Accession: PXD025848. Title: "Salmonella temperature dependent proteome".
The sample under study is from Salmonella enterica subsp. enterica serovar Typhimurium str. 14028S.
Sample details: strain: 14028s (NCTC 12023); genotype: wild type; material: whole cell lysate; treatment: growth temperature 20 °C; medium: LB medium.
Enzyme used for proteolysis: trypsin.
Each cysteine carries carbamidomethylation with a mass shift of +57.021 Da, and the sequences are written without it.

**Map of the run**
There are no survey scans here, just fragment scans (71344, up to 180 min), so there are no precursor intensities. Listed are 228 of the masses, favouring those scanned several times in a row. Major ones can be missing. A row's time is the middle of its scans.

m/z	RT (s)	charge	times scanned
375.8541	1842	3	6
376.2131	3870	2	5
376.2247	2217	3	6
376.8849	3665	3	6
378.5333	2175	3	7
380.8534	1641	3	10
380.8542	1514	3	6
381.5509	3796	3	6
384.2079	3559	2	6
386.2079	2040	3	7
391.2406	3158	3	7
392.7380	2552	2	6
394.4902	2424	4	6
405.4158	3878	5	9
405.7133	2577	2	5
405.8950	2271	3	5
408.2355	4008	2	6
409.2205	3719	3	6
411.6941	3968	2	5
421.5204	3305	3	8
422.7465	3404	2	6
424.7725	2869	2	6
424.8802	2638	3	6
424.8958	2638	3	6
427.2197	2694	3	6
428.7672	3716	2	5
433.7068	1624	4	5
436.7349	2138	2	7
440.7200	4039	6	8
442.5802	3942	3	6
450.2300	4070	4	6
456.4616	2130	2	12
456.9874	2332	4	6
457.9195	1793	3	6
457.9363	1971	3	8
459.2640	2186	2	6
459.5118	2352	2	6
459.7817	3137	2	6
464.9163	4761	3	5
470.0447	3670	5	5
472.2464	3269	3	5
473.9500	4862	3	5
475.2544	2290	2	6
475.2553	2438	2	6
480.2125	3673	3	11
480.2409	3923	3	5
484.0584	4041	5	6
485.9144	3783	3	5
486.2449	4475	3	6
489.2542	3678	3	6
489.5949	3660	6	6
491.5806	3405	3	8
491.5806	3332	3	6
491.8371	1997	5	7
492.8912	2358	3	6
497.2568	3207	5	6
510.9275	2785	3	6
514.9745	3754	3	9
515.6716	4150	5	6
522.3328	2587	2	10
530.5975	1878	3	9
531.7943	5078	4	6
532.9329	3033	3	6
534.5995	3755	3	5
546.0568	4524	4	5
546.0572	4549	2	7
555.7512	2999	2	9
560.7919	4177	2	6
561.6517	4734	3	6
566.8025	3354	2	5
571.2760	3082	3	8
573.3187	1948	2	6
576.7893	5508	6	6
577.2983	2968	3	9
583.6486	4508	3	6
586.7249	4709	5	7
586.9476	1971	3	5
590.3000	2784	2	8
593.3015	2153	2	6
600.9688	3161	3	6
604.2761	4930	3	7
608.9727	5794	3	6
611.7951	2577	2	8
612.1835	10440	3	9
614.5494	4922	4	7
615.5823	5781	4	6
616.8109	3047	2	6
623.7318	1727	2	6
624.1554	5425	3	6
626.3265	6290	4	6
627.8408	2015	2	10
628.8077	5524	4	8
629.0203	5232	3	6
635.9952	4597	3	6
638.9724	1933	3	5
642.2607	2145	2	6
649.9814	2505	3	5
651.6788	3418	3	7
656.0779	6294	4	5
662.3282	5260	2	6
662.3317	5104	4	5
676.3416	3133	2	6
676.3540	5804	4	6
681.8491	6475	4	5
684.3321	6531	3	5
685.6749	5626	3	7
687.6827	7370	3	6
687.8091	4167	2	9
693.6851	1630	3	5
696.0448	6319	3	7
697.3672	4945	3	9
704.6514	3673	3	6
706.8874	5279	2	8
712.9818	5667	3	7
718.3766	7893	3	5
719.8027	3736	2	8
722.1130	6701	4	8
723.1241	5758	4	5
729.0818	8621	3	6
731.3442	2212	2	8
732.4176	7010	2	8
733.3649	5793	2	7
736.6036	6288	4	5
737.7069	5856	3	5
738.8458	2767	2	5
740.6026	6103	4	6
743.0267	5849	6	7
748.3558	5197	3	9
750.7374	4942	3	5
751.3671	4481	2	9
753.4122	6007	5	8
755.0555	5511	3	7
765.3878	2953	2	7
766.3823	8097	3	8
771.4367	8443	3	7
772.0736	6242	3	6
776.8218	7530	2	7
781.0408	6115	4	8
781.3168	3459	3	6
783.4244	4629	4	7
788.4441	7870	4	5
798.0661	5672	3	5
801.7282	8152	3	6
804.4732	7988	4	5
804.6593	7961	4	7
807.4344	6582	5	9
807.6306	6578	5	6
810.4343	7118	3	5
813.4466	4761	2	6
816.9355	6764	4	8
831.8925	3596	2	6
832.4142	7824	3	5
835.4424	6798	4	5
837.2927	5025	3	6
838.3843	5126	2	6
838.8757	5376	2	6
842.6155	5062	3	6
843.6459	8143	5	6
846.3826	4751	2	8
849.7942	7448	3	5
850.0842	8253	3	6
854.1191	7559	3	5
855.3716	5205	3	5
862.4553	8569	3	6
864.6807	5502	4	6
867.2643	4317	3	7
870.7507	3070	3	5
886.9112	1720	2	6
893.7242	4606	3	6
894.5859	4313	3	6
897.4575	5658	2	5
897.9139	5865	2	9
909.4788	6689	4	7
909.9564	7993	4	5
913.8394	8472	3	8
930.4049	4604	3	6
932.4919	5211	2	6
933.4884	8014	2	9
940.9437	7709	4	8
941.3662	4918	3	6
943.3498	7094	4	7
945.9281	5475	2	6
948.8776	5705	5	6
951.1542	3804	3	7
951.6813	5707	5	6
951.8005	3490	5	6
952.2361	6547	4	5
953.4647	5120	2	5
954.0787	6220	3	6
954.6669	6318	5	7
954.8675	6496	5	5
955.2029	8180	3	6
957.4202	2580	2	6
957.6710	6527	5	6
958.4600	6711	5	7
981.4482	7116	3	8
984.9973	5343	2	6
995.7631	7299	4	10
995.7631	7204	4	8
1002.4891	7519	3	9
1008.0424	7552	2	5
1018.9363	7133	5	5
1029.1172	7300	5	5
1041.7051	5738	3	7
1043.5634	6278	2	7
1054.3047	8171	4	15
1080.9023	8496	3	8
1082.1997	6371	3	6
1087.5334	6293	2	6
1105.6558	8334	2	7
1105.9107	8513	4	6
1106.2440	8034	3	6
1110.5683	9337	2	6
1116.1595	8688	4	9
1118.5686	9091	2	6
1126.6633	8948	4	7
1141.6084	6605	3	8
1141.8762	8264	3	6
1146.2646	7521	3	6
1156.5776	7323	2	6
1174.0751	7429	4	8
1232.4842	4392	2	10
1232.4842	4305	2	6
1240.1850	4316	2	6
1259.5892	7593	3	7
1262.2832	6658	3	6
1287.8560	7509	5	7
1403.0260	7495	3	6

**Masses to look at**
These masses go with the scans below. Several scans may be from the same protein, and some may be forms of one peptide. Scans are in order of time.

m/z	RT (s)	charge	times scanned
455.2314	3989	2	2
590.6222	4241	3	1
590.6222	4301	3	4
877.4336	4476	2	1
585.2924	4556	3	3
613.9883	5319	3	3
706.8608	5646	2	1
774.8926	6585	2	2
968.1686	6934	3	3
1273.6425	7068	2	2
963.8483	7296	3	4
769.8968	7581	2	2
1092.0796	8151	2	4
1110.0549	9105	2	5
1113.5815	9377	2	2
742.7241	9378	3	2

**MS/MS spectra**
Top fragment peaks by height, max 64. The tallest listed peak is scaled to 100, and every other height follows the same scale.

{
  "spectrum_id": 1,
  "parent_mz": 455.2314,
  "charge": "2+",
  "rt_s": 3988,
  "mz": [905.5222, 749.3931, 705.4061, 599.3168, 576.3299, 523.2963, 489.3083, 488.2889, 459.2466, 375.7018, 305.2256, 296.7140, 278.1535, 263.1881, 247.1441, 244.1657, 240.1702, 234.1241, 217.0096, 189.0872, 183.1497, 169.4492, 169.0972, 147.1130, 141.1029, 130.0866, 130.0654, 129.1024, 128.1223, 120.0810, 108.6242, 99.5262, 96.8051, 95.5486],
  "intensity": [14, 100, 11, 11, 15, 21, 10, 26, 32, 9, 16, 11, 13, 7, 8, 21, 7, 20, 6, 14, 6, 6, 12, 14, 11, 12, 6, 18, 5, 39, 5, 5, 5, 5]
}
Rank 1: unknown

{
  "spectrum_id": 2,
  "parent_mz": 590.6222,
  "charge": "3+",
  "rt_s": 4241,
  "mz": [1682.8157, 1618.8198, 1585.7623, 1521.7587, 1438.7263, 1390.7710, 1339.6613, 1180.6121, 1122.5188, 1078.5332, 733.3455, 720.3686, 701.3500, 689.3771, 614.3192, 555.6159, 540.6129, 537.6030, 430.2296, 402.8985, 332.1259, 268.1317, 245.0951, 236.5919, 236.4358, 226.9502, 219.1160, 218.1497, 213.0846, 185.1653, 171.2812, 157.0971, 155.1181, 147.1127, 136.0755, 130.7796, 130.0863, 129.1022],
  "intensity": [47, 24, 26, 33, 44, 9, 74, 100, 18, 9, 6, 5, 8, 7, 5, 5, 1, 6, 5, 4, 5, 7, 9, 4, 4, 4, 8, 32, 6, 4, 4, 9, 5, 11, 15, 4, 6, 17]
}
Rank 1: SPM[+15.9949]VGTFYRTPSPDAK
Reliability: 0.99
Annotation: 129.1022 is y1-H2O, 130.0863 is y1-NH3, 136.0755 is immonium Y, 147.1127 is y1, 157.0971 is a2, 213.0846 is internal PD, 218.1497 is y2, 245.0951 is internal PM[+15.9949], 332.1259 is b3, 430.2296 is y4, 614.3192 is y6, 1339.6613 is y12, 1438.7263 is y13, 1521.7587 is y14-CH4SO, 1585.7623 is y14, 1618.8198 is y15-CH4SO, 1682.8157 is y15

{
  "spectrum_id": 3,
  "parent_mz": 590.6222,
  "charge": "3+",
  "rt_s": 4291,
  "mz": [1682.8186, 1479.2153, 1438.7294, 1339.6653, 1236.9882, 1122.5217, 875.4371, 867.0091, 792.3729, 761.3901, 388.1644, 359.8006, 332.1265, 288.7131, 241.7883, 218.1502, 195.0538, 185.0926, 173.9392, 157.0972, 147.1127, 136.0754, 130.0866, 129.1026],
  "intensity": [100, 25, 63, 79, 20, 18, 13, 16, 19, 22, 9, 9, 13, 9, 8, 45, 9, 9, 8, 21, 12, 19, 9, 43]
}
The same precursor as scan 2. The peaks in common include scan 2's b3, y1, y2, y12, y13 and y15.
Rank 1: SPM[+15.9949]VGTFYRTPSPDAK
Reliability: 0.90
Annotation: 129.1026 is y1-H2O, 130.0866 is y1-NH3, 136.0754 is immonium Y, 147.1127 is y1, 157.0972 is a2, 185.0926 is b2, 218.1502 is y2, 332.1265 is b3, 1339.6653 is y12, 1438.7294 is y13, 1682.8186 is y15

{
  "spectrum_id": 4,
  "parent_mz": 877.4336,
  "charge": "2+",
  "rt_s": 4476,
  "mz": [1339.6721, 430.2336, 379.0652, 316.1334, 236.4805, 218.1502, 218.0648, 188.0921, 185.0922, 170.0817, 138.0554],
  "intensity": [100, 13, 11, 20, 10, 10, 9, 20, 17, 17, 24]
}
Relative to scan 2, the neutral mass is about 15.99 Da lighter. Recurring here: that scan's y2, y4 and y12. Moved by the same mass: scan 2's b3 to 316.1334.
Rank 1: SPMVGTFYRTPSPDAK
Reliability: 0.90
Annotation: 185.0922 is b2, 218.1502 is y2, 316.1334 is b3, 430.2336 is y4, 1339.6721 is y12

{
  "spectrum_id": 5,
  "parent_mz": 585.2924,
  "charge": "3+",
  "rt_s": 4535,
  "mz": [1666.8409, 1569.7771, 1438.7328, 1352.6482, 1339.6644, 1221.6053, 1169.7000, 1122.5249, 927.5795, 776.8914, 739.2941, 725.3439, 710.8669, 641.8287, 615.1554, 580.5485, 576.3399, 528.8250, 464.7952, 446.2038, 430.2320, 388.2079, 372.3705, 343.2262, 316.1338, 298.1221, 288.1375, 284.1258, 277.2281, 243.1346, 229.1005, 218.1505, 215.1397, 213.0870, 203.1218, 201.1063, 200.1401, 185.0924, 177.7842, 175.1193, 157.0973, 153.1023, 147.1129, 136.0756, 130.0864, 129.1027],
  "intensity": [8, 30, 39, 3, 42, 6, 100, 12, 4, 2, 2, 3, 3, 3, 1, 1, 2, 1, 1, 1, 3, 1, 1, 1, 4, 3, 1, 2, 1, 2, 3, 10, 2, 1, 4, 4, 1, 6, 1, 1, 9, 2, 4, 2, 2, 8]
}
Same neutral mass as scan 4, in a different charge state. Shared peaks include scan 4's b2, b3, y2, y4 and y12.
Rank 1: SPMVGTFYRTPSPDAK
Reliability: 0.99
Annotation: 129.1027 is y1-H2O, 130.0864 is y1-NH3, 136.0756 is immonium Y, 147.1129 is y1, 157.0973 is a2, 185.0924 is b2, 200.1401 is y2-H2O, 201.1063 is internal PM-CO, 213.0870 is internal PD, 218.1505 is y2, 229.1005 is internal PM, 284.1258 is internal PDA, 288.1375 is a3, 298.1221 is b3-H2O, 316.1338 is b3, 430.2320 is y4, 641.8287 is y11^2+, 710.8669 is y13-H2O^2+, 776.8914 is y14-NH3^2+, 1339.6644 is y12, 1438.7328 is y13, 1569.7771 is y14, 1666.8409 is y15

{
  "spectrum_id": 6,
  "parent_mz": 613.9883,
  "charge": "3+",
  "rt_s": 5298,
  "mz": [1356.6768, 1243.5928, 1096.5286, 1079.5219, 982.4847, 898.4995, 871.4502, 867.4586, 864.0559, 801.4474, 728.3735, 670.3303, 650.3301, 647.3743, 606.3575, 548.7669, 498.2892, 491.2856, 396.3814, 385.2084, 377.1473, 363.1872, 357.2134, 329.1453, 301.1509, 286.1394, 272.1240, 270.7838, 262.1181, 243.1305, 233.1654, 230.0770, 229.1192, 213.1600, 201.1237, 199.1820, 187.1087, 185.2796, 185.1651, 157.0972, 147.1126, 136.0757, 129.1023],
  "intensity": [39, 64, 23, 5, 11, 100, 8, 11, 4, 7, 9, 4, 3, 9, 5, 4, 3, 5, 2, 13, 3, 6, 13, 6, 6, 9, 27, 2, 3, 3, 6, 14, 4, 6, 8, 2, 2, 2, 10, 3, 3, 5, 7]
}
Rank 1: VGDIVIFNDGYGVKSEK
Reliability: 0.99
Annotation: 129.1023 is a2, 136.0757 is immonium Y, 147.1126 is y1, 157.0972 is b2, 185.1651 is internal IV-CO, 201.1237 is internal DI-CO, 213.1600 is internal IV, 229.1192 is internal DI, 230.0770 is internal ND, 262.1181 is internal FN, 272.1240 is b3, 286.1394 is internal GDI, 357.2134 is a4, 363.1872 is y3, 377.1473 is internal FND, 385.2084 is b4, 491.2856 is y4, 548.7669 is y10^2+, 647.3743 is y6, 670.3303 is y12-NH3^2+, 728.3735 is y13^2+, 867.4586 is y8, 982.4847 is y9, 1096.5286 is y10, 1243.5928 is y11, 1356.6768 is y12

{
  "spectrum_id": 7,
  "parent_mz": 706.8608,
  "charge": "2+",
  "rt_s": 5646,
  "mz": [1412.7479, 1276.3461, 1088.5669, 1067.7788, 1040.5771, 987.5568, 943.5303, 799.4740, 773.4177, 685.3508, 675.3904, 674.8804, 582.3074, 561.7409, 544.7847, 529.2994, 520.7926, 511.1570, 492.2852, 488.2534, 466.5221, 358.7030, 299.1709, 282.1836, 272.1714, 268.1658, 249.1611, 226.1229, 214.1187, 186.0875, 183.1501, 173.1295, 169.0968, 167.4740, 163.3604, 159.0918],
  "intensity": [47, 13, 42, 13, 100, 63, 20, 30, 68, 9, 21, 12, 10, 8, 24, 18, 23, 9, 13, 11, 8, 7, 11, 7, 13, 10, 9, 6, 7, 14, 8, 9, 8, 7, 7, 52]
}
Rank 1: ADWPAVSVVSEPR
Reliability: 0.90
Annotation: 159.0918 is immonium W, 268.1658 is internal PAV, 272.1714 is y2, 488.2534 is y4, 520.7926 is y10^2+, 773.4177 is y7, 943.5303 is y9, 1040.5771 is y10

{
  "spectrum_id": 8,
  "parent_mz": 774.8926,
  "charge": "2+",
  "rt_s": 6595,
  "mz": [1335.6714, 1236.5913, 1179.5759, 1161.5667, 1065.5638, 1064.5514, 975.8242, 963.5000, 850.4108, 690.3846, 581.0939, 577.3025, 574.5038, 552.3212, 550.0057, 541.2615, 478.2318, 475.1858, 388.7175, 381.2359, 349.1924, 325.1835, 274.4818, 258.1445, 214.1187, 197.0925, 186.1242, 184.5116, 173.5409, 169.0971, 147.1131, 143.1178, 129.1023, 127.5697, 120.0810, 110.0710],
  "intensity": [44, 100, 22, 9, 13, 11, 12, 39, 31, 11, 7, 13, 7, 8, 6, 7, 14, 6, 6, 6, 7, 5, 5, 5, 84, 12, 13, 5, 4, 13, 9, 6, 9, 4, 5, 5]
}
Rank 1: VNVGDTLCIVEAMK
Reliability: 0.99
Annotation: 129.1023 is y1-H2O, 147.1131 is y1, 186.1242 is a2, 197.0925 is b2-NH3, 214.1187 is b2, 349.1924 is y3, 478.2318 is y4, 577.3025 is y5, 690.3846 is y6, 850.4108 is y7, 963.5000 is y8, 1064.5514 is y9, 1065.5638 is y9 13C, 1161.5667 is y10-H2O, 1179.5759 is y10, 1236.5913 is y11, 1335.6714 is y12

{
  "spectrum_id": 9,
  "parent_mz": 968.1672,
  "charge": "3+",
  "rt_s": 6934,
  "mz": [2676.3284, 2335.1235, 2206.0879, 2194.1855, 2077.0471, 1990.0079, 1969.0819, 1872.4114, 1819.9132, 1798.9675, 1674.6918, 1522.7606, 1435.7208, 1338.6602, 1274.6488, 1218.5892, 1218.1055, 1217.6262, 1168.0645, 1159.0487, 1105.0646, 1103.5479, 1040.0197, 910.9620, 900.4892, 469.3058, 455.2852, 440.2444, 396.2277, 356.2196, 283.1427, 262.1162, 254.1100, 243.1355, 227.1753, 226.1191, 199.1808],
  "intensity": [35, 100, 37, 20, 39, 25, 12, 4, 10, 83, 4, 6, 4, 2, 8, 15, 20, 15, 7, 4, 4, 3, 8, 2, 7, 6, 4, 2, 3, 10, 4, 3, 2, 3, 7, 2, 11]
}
Rank 1: LIELVEESGISELEISEGEESVRISR
Reliability: 0.90
Annotation: 199.1808 is a2, 227.1753 is b2, 243.1355 is internal IE, 356.2196 is b3, 455.2852 is internal IELV, 469.3058 is b4, 1103.5479 is y20^2+, 1159.0487 is y21-H2O^2+, 1168.0645 is y21^2+, 1338.6602 is y24^2+, 1819.9132 is y16, 1990.0079 is y18, 2077.0471 is y19, 2206.0879 is y20, 2335.1235 is y21, 2676.3284 is y24
Probable co-eluting peptide: YFNPVGAHPSGDMGEDPQGIPNNLMPYIAQVAVGRR (4+), giving 1674.6918 is b16, 1798.9675 is y16, 1969.0819 is y18, 2194.1855 is y20

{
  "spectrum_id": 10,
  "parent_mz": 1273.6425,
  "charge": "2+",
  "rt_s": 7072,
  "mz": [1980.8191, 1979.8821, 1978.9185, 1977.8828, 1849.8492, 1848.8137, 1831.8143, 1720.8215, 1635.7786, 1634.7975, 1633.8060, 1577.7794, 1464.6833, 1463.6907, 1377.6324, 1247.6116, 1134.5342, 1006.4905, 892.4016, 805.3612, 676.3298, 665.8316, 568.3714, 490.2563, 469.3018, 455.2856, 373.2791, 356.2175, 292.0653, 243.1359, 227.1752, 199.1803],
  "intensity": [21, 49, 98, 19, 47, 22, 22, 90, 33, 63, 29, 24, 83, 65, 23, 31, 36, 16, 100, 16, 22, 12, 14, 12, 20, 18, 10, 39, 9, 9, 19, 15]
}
Relative to scan 9, the neutral mass is about 356.21 Da lighter. Recurring here: scan 9's b2, b3 and b4. Shifted by that mass: scan 9's y16 to 1463.6907 (y13 here), y18 to 1633.8060 (y15 here), y19 to 1720.8215 (y16 here), y20 to 1849.8492 (y17 here), y21 to 1978.9185 (y18 here).
Rank 1: LIELVEESGISELEISEGEESVR
Reliability: 0.99
Annotation: 199.1803 is a2, 227.1752 is b2, 243.1359 is internal IE, 356.2175 is b3, 455.2856 is internal IELV, 469.3018 is b4, 490.2563 is y4, 568.3714 is b5, 676.3298 is y6, 805.3612 is y7, 892.4016 is y8, 1134.5342 is y10, 1247.6116 is y11, 1463.6907 is y13, 1464.6833 is y13 13C, 1633.8060 is y15, 1720.8215 is y16, 1849.8492 is y17, 1978.9185 is y18

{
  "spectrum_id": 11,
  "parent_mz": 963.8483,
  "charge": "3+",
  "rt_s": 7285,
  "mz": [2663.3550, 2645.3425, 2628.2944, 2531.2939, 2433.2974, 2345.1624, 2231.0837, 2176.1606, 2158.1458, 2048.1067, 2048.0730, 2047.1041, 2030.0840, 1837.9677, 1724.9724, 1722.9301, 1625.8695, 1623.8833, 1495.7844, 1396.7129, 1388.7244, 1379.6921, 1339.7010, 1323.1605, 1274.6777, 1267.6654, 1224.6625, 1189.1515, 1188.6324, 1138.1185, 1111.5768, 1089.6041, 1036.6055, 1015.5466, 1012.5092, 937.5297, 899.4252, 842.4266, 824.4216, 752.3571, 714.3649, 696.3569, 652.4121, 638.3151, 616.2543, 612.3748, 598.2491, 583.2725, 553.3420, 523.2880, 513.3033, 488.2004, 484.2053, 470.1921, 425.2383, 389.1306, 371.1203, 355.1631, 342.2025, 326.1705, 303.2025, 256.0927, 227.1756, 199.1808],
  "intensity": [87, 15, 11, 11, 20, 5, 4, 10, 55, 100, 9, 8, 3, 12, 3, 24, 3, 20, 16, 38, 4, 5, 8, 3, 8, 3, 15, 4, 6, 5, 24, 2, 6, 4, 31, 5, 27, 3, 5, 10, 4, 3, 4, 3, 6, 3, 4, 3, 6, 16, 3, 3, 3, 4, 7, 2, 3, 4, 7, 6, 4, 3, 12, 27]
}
Rank 1: ILDN[+0.9840]GTVQPLDVKVGDIVIFNDGYGVK
Reliability: 0.98
Annotation: 199.1808 is a2, 227.1756 is b2, 303.2025 is y3, 326.1705 is internal PLD, 342.2025 is b3, 389.1306 is internal DN[+0.9840]GT, 425.2383 is internal PLDV, 523.2880 is y5, 638.3151 is y6, 696.3569 is b7-H2O, 714.3649 is b7, 752.3571 is y7, 824.4216 is b8-H2O, 842.4266 is b8, 899.4252 is y8, 1012.5092 is y9, 1015.5466 is y19-H2O^2+, 1111.5768 is y10, 1138.1185 is y21^2+, 1224.6625 is y11, 1274.6777 is y24^2+, 1339.7010 is y12, 1379.6921 is y13-NH3, 1388.7244 is y26^2+, 1396.7129 is y13, 1495.7844 is y14, 1623.8833 is y15, 1722.9301 is y16, 1837.9677 is y17, 2030.0840 is y19-H2O, 2048.1067 is y19, 2158.1458 is y20-H2O, 2176.1606 is y20, 2433.2974 is y23, 2531.2939 is y24-NH3, 2645.3425 is y25-H2O, 2663.3550 is y25

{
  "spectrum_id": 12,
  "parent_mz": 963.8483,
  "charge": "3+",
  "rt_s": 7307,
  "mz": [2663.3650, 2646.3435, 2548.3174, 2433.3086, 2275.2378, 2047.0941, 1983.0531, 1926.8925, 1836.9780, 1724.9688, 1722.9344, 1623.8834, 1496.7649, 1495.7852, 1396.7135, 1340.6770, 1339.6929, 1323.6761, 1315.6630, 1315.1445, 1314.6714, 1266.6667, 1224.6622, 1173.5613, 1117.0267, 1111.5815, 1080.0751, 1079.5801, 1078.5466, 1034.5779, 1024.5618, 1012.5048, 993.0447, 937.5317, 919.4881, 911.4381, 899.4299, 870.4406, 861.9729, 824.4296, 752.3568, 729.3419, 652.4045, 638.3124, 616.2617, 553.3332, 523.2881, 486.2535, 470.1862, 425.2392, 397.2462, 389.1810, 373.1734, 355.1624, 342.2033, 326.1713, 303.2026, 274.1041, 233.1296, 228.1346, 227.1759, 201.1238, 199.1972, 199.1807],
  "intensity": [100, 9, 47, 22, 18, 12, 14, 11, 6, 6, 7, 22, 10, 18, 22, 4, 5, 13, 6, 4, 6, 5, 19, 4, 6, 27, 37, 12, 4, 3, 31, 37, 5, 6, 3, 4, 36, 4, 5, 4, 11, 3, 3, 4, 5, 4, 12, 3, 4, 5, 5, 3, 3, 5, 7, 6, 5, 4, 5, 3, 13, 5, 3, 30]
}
Same precursor as scan 11 and at about the same time. Recurring here: that scan's y11, y12, y13, y14, y15, y16, y23 and y25.
Rank 1: ILDN[+0.9840]GTVQPLDVKVGDIVIFNDGYGVK
Reliability: 0.95
Annotation: 199.1807 is a2, 201.1238 is internal TV, 227.1759 is b2, 228.1346 is internal VQ, 274.1041 is internal N[+0.9840]GT, 303.2026 is y3, 326.1713 is internal PLD, 342.2033 is b3, 373.1734 is internal N[+0.9840]GTV, 425.2392 is internal PLDV, 523.2881 is y5, 553.3332 is internal PLDVK, 638.3124 is y6, 652.4045 is internal PLDVKV, 752.3568 is y7, 861.9729 is y16^2+, 899.4299 is y8, 919.4881 is y17^2+, 1012.5048 is y9, 1024.5618 is y19^2+, 1079.5801 is y20-H2O^2+, 1080.0751 is y20-NH3^2+, 1111.5815 is y10, 1224.6622 is y11, 1266.6667 is b12, 1323.6761 is y25-NH3^2+, 1339.6929 is y12, 1396.7135 is y13, 1495.7852 is y14, 1623.8834 is y15, 1722.9344 is y16, 2275.2378 is y21, 2433.3086 is y23, 2548.3174 is y24, 2646.3435 is y25-NH3, 2663.3650 is y25

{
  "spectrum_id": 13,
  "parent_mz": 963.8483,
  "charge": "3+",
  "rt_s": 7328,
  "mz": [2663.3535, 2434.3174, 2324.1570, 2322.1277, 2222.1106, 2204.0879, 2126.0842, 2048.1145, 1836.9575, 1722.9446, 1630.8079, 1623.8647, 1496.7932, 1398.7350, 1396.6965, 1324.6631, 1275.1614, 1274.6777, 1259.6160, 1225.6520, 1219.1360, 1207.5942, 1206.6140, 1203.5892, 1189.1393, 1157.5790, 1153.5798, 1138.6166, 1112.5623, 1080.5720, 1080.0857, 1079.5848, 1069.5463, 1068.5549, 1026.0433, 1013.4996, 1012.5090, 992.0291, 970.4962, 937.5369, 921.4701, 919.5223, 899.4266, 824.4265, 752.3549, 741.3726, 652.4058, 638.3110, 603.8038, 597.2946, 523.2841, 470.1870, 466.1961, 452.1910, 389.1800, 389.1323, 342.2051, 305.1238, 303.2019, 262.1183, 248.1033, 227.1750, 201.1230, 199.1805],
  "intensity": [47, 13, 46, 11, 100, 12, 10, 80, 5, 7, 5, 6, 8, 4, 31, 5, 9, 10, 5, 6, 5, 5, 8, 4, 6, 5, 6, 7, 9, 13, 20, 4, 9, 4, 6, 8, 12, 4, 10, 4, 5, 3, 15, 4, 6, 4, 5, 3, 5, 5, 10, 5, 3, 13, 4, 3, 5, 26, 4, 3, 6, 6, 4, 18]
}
Rank 1: ILDN[+0.9840]GTVQPLDVKVGDIVIFNDGYGVK
Reliability: 0.50
Competing matches: ILDNGTVQ[+0.9840]PLDVKVGDIVIFNDGYGVK (0.40)
Annotation, taking the likeliest candidate: 199.1805 is a2, 201.1230 is internal TV, 227.1750 is b2, 262.1183 is internal FN, 303.2019 is y3, 342.2051 is b3, 389.1323 is internal DN[+0.9840]GT, 523.2841 is y5, 597.2946 is b6-H2O, 638.3110 is y6, 652.4058 is internal PLDVKV, 752.3549 is y7, 824.4265 is b8-H2O, 899.4266 is y8, 921.4701 is b9-H2O, 1012.5090 is y9, 1079.5848 is y20-H2O^2+, 1080.0857 is y20-NH3^2+, 1274.6777 is y24^2+, 1396.6965 is y13, 1623.8647 is y15, 1722.9446 is y16, 2048.1145 is y19, 2663.3535 is y25

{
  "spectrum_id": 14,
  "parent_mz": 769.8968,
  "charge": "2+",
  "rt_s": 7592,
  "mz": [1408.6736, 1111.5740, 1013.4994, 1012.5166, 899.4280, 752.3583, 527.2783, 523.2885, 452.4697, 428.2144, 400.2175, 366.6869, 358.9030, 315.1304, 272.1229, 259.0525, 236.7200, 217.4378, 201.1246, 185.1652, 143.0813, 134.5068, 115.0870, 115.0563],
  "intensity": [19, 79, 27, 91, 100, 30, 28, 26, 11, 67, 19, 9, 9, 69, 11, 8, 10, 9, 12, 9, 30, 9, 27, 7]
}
Compared with scan 11, this peptide measures about 1350.74 Da lighter. Recurring here: scan 11's y5, y7, y8, y9 and y10.
Rank 1: [+43.0058]-VGDIVIFNDGYGVK
Reliability: 0.90
Annotation: 115.0870 is a1, 143.0813 is b1, 315.1304 is b3, 400.2175 is a4, 428.2144 is b4, 523.2885 is y5, 527.2783 is b5, 752.3583 is y7, 899.4280 is y8, 1012.5166 is y9, 1111.5740 is y10

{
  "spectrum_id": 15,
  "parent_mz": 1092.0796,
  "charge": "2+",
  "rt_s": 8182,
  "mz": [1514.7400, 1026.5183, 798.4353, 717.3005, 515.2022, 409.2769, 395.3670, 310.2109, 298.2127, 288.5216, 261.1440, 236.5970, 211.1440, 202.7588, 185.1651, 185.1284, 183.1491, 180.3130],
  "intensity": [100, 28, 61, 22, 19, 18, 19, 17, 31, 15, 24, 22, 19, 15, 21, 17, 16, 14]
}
Rank 1: AILVESGQPVEFDEPLVVIE
Reliability: 0.90
Annotation: 183.1491 is internal PL-CO, 185.1284 is b2, 211.1440 is internal PL, 261.1440 is y2, 298.2127 is b3, 310.2109 is internal PLV, 798.4353 is b8, 1514.7400 is b14

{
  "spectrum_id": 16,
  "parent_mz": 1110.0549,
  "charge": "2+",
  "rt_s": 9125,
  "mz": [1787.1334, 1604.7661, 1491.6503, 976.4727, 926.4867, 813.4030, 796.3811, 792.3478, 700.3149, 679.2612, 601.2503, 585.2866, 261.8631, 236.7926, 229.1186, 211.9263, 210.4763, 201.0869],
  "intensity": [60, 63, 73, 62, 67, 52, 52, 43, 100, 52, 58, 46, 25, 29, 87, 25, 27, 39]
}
Rank 1: IDNEEVLIM[+15.9949]SESDILAIVEA
Reliability: 0.90
Annotation: 201.0869 is y2-H2O, 229.1186 is b2, 601.2503 is b5, 700.3149 is b6, 796.3811 is b7-NH3, 813.4030 is b7, 926.4867 is b8, 1491.6503 is b13, 1604.7661 is b14

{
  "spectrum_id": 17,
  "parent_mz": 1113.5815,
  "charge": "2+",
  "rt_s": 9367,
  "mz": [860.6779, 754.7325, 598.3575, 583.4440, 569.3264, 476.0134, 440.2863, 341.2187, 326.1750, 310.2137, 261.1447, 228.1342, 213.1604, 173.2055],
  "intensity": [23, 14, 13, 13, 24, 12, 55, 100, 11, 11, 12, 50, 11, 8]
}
Rank 1: [+43.0058]-AILVESGQPVEFDEPLVVIE
Reliability: 0.40
Annotation: 213.1604 is internal LV, 228.1342 is b2, 261.1447 is y2, 310.2137 is internal PLV, 341.2187 is b3, 440.2863 is b4, 569.3264 is b5

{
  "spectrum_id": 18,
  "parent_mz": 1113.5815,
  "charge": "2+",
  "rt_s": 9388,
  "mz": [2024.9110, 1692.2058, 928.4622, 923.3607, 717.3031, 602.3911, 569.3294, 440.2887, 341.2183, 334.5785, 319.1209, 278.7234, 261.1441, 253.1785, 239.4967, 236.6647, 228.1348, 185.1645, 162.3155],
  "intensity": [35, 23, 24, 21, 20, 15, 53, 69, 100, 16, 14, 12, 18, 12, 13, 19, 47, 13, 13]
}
Rank 1: [+43.0058]-AILVESGQPVEFDEPLVVIE
Reliability: 0.40
Annotation: 228.1348 is b2, 261.1441 is y2, 341.2183 is b3, 440.2887 is b4, 569.3294 is b5

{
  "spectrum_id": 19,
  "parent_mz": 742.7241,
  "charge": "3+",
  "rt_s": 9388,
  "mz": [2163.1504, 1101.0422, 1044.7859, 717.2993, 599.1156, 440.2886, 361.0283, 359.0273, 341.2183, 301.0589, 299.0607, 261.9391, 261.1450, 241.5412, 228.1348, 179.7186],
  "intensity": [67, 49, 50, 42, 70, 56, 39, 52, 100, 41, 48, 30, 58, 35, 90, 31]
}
Rank 1: [+43.0058]-AILVESGQPVEFDEPLVVIE
Reliability: 0.40
Annotation: 228.1348 is b2, 261.1450 is y2, 341.2183 is b3, 440.2886 is b4

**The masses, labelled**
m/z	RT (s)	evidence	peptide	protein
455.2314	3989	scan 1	unlabelled	-
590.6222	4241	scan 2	SPM[+15.9949]VGTFYRTPSPDAK	accB
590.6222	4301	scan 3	SPM[+15.9949]VGTFYRTPSPDAK	accB
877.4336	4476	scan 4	SPMVGTFYRTPSPDAK	accB
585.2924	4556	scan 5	SPMVGTFYRTPSPDAK	accB
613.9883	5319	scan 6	VGDIVIFNDGYGVKSEK	groES
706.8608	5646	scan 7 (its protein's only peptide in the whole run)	ADWPAVSVVSEPR	ydgJ (rests on one peptide)
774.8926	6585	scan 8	VNVGDTLCIVEAMK	accB
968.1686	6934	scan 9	LIELVEESGISELEISEGEESVRISR	accB
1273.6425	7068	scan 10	LIELVEESGISELEISEGEESVR	accB
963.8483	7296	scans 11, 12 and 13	ILDN[+0.9840]GTVQPLDVKVGDIVIFNDGYGVK	groES
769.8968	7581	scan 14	[+43.0058]-VGDIVIFNDGYGVK	groES
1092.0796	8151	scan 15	AILVESGQPVEFDEPLVVIE	accB
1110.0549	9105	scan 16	IDNEEVLIM[+15.9949]SESDILAIVEA	groES
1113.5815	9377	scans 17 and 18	[+43.0058]-AILVESGQPVEFDEPLVVIE (only a guess)	accB, if the peptide is right
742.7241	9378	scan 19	[+43.0058]-AILVESGQPVEFDEPLVVIE (only a guess)	accB, if the peptide is right

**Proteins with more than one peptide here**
- Scans 2, 3, 4, 5, 8, 9, 10 and 15: 5 peptides of Biotin carboxyl carrier protein of acetyl-CoA carboxylase (accB, A0A0F6B7H4). These scans cover residues 9-34, 85-100, 109-122 and 137-156 of its 156 residues. Scans 17, 18 and 19 may belong here too.
- Scans 6, 11, 12, 13, 14 and 16: 4 peptides of Co-chaperonin GroES (groES, P0A1D5). These scans cover residues 48-97 of its 97 residues.